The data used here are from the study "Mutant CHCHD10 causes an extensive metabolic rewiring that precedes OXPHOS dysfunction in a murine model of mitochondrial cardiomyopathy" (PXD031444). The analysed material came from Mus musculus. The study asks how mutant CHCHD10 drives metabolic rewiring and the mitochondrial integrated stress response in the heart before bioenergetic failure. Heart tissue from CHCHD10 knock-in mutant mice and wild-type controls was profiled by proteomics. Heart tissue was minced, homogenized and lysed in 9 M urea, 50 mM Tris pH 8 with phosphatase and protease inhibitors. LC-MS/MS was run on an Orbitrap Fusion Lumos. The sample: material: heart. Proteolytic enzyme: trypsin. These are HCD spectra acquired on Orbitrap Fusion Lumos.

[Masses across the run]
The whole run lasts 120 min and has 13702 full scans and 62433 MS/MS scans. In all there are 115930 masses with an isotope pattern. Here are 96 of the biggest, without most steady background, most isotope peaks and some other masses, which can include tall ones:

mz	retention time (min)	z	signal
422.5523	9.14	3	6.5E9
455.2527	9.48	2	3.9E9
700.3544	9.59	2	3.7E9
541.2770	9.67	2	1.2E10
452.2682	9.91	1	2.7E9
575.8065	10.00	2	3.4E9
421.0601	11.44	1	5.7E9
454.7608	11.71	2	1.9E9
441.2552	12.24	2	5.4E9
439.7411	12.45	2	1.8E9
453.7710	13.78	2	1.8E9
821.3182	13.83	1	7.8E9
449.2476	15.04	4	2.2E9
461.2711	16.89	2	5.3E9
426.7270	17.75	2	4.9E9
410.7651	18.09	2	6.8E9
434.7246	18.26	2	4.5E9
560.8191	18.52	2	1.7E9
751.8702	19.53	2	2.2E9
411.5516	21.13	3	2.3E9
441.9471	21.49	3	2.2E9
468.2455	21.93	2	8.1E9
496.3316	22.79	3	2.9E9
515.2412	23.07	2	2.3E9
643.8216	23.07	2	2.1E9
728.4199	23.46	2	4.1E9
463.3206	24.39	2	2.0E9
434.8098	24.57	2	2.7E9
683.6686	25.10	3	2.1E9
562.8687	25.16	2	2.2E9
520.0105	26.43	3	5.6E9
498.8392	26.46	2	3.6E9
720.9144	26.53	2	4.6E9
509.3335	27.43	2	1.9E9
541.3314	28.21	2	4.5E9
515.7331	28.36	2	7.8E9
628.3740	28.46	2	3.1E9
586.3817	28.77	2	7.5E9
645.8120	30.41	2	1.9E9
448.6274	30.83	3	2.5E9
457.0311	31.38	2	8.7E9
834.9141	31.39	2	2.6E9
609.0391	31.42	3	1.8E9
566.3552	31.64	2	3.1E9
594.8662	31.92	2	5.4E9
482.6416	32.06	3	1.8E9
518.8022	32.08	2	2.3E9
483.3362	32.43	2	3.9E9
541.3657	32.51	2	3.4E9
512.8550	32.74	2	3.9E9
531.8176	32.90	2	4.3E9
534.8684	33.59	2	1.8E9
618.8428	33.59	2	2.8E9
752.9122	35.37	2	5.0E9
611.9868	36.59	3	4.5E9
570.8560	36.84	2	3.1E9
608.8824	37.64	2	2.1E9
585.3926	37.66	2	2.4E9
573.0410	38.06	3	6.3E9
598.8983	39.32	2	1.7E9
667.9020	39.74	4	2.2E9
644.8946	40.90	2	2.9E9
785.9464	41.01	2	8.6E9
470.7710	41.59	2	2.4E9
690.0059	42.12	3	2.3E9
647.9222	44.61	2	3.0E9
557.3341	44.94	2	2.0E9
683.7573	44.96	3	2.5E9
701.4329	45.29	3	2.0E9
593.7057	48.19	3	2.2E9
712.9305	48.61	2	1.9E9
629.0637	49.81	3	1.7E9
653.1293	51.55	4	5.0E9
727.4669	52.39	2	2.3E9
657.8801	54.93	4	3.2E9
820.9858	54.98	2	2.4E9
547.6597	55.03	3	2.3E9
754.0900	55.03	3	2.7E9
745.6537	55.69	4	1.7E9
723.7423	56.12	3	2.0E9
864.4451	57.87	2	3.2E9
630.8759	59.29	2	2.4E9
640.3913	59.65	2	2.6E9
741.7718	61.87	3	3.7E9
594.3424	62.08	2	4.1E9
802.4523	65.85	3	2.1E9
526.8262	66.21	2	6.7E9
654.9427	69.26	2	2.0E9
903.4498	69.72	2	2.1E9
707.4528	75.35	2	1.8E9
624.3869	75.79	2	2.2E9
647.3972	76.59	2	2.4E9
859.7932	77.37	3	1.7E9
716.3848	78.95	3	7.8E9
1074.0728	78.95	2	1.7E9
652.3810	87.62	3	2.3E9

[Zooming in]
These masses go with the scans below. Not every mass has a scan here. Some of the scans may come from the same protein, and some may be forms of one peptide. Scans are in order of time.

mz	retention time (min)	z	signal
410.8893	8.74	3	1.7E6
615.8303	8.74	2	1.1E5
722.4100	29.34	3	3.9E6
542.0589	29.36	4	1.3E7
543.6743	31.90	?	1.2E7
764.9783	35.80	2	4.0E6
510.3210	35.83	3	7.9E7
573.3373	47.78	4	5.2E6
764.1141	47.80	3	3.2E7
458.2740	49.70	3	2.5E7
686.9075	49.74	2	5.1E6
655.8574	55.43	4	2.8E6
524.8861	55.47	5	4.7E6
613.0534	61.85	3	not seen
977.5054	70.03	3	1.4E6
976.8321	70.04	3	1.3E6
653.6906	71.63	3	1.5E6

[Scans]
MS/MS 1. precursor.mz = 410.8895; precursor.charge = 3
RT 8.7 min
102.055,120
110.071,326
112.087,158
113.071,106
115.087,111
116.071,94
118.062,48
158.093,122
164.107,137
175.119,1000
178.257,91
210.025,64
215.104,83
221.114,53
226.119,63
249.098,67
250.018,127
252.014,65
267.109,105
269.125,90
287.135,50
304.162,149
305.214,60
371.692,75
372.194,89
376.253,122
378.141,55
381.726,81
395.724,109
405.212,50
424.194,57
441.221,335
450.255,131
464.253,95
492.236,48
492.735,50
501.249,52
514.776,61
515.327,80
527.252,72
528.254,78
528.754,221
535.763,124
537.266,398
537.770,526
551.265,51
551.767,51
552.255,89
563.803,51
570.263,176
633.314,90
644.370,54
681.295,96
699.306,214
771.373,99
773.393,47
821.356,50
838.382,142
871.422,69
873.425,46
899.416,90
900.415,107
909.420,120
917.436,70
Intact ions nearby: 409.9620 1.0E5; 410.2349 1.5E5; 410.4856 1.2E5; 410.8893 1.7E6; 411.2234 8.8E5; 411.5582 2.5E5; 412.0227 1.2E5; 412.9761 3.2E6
Suggested sequence: (+304.21)-AREEHER (high)
Assigned peaks:
y1: 175.119
y2: 304.162
y3: 441.221
y3^2: 221.114
y4: 570.263
y5: 699.306
b1: 376.253
b4^2: 395.724
b5^2: 464.253
y1-NH3: 158.093
y2-NH3: 287.135
y3-NH3: 424.194
y4-H2O: 552.255
y5-H2O: 681.295
y6-NH3: 838.382
b2-NH3: 515.327
b3-NH3: 644.370
prec-NH3^3: 405.212
int(EH-H2O): 249.098
int(EH): 267.109
immonium E: 102.055
immonium H: 110.071
immonium R-NH3: 112.087
whole tag: 305.214

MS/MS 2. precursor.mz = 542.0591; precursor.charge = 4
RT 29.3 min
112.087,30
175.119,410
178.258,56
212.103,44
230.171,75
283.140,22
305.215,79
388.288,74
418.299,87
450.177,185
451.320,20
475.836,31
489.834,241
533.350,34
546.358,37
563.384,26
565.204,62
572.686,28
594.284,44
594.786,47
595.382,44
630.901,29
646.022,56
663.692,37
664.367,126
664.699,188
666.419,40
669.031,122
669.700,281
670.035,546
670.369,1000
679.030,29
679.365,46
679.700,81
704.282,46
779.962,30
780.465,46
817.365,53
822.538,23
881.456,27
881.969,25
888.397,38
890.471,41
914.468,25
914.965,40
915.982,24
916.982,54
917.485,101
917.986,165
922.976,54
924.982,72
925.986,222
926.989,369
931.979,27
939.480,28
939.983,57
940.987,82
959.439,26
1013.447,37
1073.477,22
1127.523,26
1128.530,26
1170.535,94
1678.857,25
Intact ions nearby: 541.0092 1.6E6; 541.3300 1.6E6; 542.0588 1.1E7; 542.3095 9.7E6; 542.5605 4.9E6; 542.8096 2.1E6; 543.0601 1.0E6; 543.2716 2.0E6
Suggested sequence: (+304.21)-LQK(+304.21)PNAAIRDC(+57.02)DR (high)
Assigned peaks:
y1: 175.119
y3: 450.177
y4: 565.204
y10^2: 594.284
b1: 418.299
b2: 546.358
b3^2: 489.834
b5^2: 595.382
b6^2: 630.901
b7^2: 666.419
b10^3: 572.686
b12^3: 664.367
y5-NH3: 704.282
y6-NH3: 817.365
y7-NH3: 888.397
y8-NH3: 959.439
y9-NH3: 1073.477
y10-NH3: 1170.535
int(PNA): 283.140
immonium R-NH3: 112.087
whole tag: 305.215
y10^2+i: 594.786
b12^3+i: 664.699

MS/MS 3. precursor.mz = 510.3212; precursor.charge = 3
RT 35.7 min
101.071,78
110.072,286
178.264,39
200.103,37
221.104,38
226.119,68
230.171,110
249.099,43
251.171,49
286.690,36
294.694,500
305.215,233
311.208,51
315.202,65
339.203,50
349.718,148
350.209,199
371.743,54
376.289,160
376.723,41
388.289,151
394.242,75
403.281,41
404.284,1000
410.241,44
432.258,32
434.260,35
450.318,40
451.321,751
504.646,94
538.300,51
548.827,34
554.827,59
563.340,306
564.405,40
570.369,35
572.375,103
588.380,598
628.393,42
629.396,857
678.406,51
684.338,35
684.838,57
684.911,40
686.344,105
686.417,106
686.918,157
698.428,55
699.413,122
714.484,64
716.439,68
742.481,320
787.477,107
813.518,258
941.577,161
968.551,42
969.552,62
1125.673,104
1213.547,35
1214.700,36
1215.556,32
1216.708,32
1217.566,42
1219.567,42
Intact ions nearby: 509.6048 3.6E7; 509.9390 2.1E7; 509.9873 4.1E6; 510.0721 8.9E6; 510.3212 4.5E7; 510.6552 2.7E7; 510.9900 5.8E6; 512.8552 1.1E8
Suggested sequence: (+304.21)-VPAGLAQHK(+304.21) (high)
Assigned peaks:
y1: 451.321
y2: 588.380
y2^2: 294.694
y3: 716.439
y4: 787.477
y4^2: 394.242
y8: 1125.673
y8^2: 563.340
b1: 404.284
b3: 572.375
b4: 629.396
b5: 742.481
b6: 813.518
b7: 941.577
y2-H2O: 570.369
y3-H2O: 698.428
y3-NH3: 699.413
y3-NH3^2: 350.209
y8-NH3^2: 554.827
a1: 376.289
a5: 714.484
prec-NH3^3: 504.646
int(AQ): 200.103
int(PAG): 226.119
int(PAGL): 339.203
int(PAGLA): 410.241
int(PAGLAQ): 538.300
immonium Q: 101.071
immonium H: 110.072
whole tag: 305.215

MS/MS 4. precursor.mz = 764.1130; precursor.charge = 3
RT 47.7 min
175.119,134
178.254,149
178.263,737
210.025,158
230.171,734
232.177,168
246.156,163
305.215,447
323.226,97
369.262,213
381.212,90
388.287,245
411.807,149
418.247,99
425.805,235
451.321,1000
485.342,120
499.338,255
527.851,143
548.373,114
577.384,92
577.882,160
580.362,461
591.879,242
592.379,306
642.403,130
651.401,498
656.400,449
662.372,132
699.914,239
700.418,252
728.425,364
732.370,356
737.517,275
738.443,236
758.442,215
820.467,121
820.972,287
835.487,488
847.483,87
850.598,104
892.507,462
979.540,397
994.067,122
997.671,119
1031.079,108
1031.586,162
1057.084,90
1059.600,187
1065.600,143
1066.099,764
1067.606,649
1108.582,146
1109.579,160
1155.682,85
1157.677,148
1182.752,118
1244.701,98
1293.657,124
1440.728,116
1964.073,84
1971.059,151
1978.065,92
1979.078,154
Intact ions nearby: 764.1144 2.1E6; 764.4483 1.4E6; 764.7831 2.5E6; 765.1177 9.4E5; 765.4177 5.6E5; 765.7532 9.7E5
Suggested sequence: (+304.21)-K(+304.21)LFGQESGPSAEK(+304.21) (high)
Assigned peaks:
y1: 451.321
y2: 580.362
y3: 651.401
y5: 835.487
y5^2: 418.247
y6: 892.507
y7: 979.540
y8: 1108.582
y10: 1293.657
y11: 1440.728
b1: 737.517
b1^2: 369.262
b2: 850.598
b2^2: 425.805
b3: 997.671
b3^2: 499.338
b4^2: 527.851
b5: 1182.752
b5^2: 591.879
b6^2: 656.400
b7^2: 699.914
b8^2: 728.425
b10^2: 820.467
prec-NH3^3: 758.442
whole tag: 305.215
b5^2+i: 592.379
b7^2+i: 700.418
y8+i: 1109.579

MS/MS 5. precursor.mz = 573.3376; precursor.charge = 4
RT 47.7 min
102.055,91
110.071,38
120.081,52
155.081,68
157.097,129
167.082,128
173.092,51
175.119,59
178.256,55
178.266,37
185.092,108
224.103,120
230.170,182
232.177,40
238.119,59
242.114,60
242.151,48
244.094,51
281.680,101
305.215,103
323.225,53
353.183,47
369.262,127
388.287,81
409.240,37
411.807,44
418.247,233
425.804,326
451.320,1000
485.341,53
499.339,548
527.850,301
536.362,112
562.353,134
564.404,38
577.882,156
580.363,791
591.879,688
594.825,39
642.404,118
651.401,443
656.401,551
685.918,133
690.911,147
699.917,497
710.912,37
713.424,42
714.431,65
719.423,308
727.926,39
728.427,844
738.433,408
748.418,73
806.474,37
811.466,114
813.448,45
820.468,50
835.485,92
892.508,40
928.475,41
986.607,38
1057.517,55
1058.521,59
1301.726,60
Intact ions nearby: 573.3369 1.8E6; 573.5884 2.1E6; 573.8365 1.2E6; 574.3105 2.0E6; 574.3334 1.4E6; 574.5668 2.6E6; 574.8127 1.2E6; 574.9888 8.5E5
Same neutral mass as scan 4, in a different charge state and at about the same time. Shared peaks include that scan's b8^2, b10^2, y1, y2, y3, y5, y5^2 and y6.
Suggested sequence: (+304.21)-K(+304.21)LFGQESGPSAEK(+304.21) (high)
Assigned peaks:
y1: 451.320
y2: 580.363
y3: 651.401
y4: 738.433
y5: 835.485
y5^2: 418.247
y6: 892.508
b1^2: 369.262
b2^2: 425.804
b3^2: 499.339
b4^2: 527.850
b5^2: 591.879
b6^2: 656.401
b7^2: 699.917
b8^2: 728.427
b10^2: 820.468
y2-H2O: 562.353
y2-H2O^2: 281.680
y5-H2O^2: 409.240
b7-H2O^2: 690.911
b8-H2O^2: 719.423
b10-H2O^2: 811.466
int(GP): 155.081
int(PS-CO): 157.097
int(PS-H2O): 167.082
int(PS): 185.092
int(SGP-H2O): 224.103
int(SGP): 242.114
immonium E: 102.055
immonium F: 120.081
whole tag: 305.215

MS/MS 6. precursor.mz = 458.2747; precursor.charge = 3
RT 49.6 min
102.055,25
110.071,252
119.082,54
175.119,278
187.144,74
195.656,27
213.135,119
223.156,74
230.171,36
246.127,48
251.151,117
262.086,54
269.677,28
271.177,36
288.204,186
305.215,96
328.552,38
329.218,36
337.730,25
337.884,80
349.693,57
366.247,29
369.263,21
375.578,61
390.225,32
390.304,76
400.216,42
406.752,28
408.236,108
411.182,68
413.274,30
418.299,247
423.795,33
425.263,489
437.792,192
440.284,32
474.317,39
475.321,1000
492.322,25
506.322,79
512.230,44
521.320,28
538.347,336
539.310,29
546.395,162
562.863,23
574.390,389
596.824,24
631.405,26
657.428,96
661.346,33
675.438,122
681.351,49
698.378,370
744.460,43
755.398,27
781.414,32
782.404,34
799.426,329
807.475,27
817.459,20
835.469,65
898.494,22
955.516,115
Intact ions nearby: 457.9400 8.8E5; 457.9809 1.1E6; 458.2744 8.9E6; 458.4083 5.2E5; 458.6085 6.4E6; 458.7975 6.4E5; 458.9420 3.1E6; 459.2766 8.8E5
Suggested sequence: (+304.21)-LGVTC(+57.02)IHIR (high)
Assigned peaks:
y1: 175.119
y2: 288.204
y3: 425.263
y3^2: 213.135
y4: 538.347
y4^2: 269.677
y5: 698.378
y5^2: 349.693
y6: 799.426
y6^2: 400.216
y7: 898.494
y8: 955.516
b1: 418.299
b2: 475.321
b3: 574.390
b4: 675.438
b5: 835.469
y2-NH3: 271.177
y3-NH3: 408.236
y4-NH3: 521.320
y5-NH3: 681.351
y6-H2O: 781.414
y6-NH3: 782.404
b4-H2O: 657.428
b5-H2O: 817.459
a1: 390.304
a3: 546.395
a5: 807.475
int(IH-CO): 223.156
int(IH): 251.151
int(TC(+57.02)): 262.086
int(C(+57.02)IH): 411.182
int(TC(+57.02)IH): 512.230
immonium H: 110.071
whole tag: 305.215

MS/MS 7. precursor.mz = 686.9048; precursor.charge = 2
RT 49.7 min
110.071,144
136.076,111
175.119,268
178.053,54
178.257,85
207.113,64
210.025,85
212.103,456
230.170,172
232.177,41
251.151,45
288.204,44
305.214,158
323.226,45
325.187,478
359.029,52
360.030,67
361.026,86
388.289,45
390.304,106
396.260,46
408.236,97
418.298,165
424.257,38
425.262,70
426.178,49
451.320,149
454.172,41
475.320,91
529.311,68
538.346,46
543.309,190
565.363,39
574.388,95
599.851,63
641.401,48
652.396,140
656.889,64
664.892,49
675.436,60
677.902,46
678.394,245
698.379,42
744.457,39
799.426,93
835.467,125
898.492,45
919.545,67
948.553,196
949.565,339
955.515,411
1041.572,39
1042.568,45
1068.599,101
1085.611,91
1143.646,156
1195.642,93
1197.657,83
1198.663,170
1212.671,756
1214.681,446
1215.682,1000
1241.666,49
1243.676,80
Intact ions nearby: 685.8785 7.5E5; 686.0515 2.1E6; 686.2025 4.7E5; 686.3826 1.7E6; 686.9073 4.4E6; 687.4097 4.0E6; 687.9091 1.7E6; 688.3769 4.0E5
Same neutral mass as scan 6, at another charge and at about the same time. Shared peaks include that scan's y1, y2, y3, y4, y5, y6, y7 and y8.
Suggested sequence: (+304.21)-LGVTC(+57.02)IHIR (high)
Assigned peaks:
y1: 175.119
y2: 288.204
y3: 425.262
y4: 538.346
y5: 698.379
y6: 799.426
y7: 898.492
y8: 955.515
b1: 418.298
b2: 475.320
b3: 574.388
b4: 675.436
b5: 835.467
b6: 948.553
b7: 1085.611
b7^2: 543.309
b8^2: 599.851
y3-NH3: 408.236
a1: 390.304
prec-H2O^2: 677.902
prec-NH3^2: 678.394
immonium H: 110.071
whole tag: 305.214

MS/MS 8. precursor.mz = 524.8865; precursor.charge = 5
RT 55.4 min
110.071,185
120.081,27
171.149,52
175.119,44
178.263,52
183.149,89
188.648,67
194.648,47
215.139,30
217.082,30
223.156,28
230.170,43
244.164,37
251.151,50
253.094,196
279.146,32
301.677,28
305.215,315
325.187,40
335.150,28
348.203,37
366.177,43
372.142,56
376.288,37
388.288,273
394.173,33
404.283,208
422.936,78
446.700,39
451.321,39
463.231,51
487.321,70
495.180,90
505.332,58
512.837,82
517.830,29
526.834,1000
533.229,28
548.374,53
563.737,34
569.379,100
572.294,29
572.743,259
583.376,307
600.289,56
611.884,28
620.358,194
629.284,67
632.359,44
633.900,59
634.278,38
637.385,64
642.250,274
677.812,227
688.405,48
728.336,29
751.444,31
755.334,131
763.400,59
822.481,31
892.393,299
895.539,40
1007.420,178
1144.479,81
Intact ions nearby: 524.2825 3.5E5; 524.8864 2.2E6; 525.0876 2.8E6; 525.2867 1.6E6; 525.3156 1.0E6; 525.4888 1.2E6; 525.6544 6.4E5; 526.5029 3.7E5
Suggested sequence: (+304.21)-VTDK(+304.21)LTPIHDHIFC(+57.02)C(+57.02)R (high)
Assigned peaks:
y1: 175.119
y2: 335.150
y3: 495.180
y4: 642.250
y5: 755.334
y6: 892.393
y6^2: 446.700
y7: 1007.420
y8: 1144.479
y8^2: 572.743
y9^2: 629.284
y10^2: 677.812
y11^2: 728.336
b1: 404.283
b2: 505.332
b3: 620.358
b4^2: 526.834
b5^2: 583.376
b6^2: 633.900
y8-H2O^2: 563.737
b2-H2O: 487.321
b4-H2O^2: 517.830
a1: 376.288
int(LT): 215.139
int(TD): 217.082
int(IH-CO): 223.156
int(IH): 251.151
int(HD): 253.094
int(PIH): 348.203
int(IHD): 366.177
int(PIHD): 463.231
int(PIHDH): 600.289
immonium H: 110.071
immonium F: 120.081
whole tag: 305.215

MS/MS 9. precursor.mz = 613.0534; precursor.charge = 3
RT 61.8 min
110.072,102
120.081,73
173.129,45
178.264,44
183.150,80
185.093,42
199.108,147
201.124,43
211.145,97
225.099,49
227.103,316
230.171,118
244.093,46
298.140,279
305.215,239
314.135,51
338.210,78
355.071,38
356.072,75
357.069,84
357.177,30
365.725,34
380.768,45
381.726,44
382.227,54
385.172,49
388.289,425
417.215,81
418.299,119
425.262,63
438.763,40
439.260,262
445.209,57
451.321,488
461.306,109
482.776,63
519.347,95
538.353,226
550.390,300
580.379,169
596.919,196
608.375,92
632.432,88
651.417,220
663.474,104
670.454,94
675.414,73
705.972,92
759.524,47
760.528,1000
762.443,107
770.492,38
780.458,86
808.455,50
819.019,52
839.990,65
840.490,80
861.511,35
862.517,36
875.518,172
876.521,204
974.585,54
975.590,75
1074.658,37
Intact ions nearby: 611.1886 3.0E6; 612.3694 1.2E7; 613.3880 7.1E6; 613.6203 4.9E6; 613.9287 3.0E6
Suggested sequence: ISPEAFK(+304.21)PLVK(+304.21) (high)
Assigned peaks:
y1: 451.321
y2: 550.390
y3: 663.474
y4: 760.528
y4^2: 380.768
y5^2: 596.919
y6^2: 670.454
y7^2: 705.972
y8^2: 770.492
y9^2: 819.019
b2: 201.124
a2: 173.129
int(PEA): 298.140
int(SPE): 314.135
int(SPEA): 385.172
int(PEAF): 445.209
int(AFK(+304.21)): 651.417
int(EAFK(+304.21)): 780.458
immonium F: 120.081
whole tag: 305.215

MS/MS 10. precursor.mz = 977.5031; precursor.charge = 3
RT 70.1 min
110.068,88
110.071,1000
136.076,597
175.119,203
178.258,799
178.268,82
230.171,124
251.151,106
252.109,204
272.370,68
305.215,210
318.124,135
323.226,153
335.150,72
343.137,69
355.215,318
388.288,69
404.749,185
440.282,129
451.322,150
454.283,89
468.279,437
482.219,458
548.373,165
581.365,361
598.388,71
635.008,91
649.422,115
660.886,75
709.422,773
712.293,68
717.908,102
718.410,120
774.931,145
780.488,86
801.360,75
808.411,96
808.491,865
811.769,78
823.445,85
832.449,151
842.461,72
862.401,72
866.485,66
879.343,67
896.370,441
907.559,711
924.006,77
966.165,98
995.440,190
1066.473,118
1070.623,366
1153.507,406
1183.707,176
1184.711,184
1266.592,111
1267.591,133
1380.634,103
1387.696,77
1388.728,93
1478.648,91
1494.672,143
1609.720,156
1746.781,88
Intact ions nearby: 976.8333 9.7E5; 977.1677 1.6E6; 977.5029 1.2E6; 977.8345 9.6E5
Suggested sequence: (+304.21)-YIQVVYLHNNNISAVGQNDFC(+57.02)R at M+2 (fairly high); or (+304.21)-YIQVVYLHN(+0.98)NNISAVGQNDFC(+57.02)R at M+1 (very low)
Deamidation and a 13C precursor both add about 1 Da.
Assigned peaks (best match):
y1: 175.119
y2: 335.150
y3: 482.219
y7: 896.370
y8: 995.440
y9: 1066.473
y10: 1153.507
y11: 1266.592
y12: 1380.634
y13: 1494.672
b1: 468.279
b2: 581.365
b3: 709.422
b4: 808.491
b5: 907.559
b6: 1070.623
b7: 1183.707
b8^2: 660.886
b9^2: 717.908
b10^2: 774.931
y2-NH3: 318.124
y7-NH3: 879.343
b11-NH3^2: 823.445
a1: 440.282
int(LH): 251.151
int(HN): 252.109
int(NNN): 343.137
immonium H: 110.071
immonium Y: 136.076
whole tag: 305.215
b9^2+i: 718.410
b7+i: 1184.711
y11+i: 1267.591

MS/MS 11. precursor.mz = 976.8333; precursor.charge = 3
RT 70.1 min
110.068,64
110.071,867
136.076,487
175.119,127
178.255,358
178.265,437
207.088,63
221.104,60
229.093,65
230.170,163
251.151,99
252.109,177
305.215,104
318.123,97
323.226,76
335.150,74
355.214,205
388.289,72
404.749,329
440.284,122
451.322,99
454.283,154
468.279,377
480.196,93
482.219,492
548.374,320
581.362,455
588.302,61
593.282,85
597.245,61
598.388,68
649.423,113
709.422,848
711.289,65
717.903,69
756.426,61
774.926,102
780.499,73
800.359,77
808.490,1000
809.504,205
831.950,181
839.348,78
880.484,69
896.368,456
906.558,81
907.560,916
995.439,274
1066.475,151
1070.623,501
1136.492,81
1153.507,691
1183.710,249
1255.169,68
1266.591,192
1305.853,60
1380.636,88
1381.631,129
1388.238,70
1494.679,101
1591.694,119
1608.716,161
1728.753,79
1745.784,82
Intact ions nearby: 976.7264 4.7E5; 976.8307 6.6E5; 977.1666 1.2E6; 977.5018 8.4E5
Suggested sequence: (+304.21)-YIQVVYLHNNNISAVGQNDFC(+57.02)R (high)
Assigned peaks:
y1: 175.119
y2: 335.150
y3: 482.219
y4: 597.245
y5: 711.289
y6: 839.348
y7: 896.368
y8: 995.439
y9: 1066.475
y10: 1153.507
y11: 1266.591
y12: 1380.636
y13: 1494.679
y14: 1608.716
y15: 1745.784
b1: 468.279
b2: 581.362
b3: 709.422
b4: 808.490
b5: 907.560
b6: 1070.623
b7: 1183.710
b9^2: 717.903
b10^2: 774.926
b11^2: 831.950
y2-NH3: 318.123
y14-NH3: 1591.694
y15-NH3: 1728.753
a1: 440.284
a4: 780.499
int(NN): 229.093
int(LH): 251.151
int(HN): 252.109
int(HNNN): 480.196
immonium H: 110.071
immonium Y: 136.076
whole tag: 305.215
y12+i: 1381.631

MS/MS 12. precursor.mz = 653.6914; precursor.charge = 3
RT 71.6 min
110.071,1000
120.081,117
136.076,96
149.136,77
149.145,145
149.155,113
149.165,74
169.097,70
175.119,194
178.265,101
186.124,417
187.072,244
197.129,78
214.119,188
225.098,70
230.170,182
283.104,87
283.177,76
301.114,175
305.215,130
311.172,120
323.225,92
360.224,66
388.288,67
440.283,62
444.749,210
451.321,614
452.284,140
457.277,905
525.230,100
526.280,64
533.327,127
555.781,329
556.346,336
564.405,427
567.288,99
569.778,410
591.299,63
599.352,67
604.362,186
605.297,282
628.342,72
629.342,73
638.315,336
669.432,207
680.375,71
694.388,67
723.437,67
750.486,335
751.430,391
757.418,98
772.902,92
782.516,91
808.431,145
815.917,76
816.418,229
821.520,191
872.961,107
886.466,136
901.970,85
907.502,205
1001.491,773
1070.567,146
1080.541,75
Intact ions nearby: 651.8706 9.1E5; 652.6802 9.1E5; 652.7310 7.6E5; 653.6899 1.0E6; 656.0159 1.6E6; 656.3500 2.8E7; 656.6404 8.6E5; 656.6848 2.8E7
Suggested sequence: (+304.21)-FFGTEDHAWIK(+304.21) (high)
Assigned peaks:
y1: 451.321
y2: 564.405
y3: 750.486
y4: 821.520
b1: 452.284
b2: 599.352
b4: 757.418
b5: 886.466
b6: 1001.491
b7^2: 569.778
b8^2: 605.297
immonium H: 110.071
immonium F: 120.081
whole tag: 305.215

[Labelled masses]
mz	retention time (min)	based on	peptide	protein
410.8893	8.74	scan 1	(+304.21)-AREEHER	St13
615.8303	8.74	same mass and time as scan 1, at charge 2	(+304.21)-AREEHER	St13
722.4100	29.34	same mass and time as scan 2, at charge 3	(+304.21)-LQK(+304.21)PNAAIRDC(+57.02)DR	St13
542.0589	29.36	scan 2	(+304.21)-LQK(+304.21)PNAAIRDC(+57.02)DR	St13
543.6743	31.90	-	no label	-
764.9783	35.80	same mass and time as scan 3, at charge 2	(+304.21)-VPAGLAQHK(+304.21)	Dcn
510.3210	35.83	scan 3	(+304.21)-VPAGLAQHK(+304.21)	Dcn
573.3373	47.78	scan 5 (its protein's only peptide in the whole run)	(+304.21)-K(+304.21)LFGQESGPSAEK(+304.21)	Fundc2 (rests on one peptide)
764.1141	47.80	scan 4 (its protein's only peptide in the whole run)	(+304.21)-K(+304.21)LFGQESGPSAEK(+304.21)	Fundc2 (rests on one peptide)
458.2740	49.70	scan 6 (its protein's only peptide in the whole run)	(+304.21)-LGVTC(+57.02)IHIR	Mdp1 (rests on one peptide)
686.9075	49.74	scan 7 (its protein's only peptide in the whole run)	(+304.21)-LGVTC(+57.02)IHIR	Mdp1 (rests on one peptide)
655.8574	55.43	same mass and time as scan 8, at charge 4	(+304.21)-VTDK(+304.21)LTPIHDHIFC(+57.02)C(+57.02)R	Psmb6
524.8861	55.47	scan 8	(+304.21)-VTDK(+304.21)LTPIHDHIFC(+57.02)C(+57.02)R	Psmb6
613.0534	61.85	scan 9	ISPEAFK(+304.21)PLVK(+304.21)	Dcn
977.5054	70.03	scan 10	(+304.21)-YIQVVYLHNNNISAVGQNDFC(+57.02)R at M+2	Dcn
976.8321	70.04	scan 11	(+304.21)-YIQVVYLHNNNISAVGQNDFC(+57.02)R	Dcn
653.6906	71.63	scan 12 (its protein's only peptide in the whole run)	(+304.21)-FFGTEDHAWIK(+304.21)	Glyr1 (rests on one peptide)

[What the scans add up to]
- Scans 1 and 2: 2 peptides of Hsc70-interacting protein (St13, Q99L47). These scans cover residues 160-172 and 256-262 of its 371 residues.
- Scans 3, 9, 10 and 11: 3 peptides of Decorin (Dcn, P28654). These scans cover residues 115-125 and 279-309 of its 354 residues.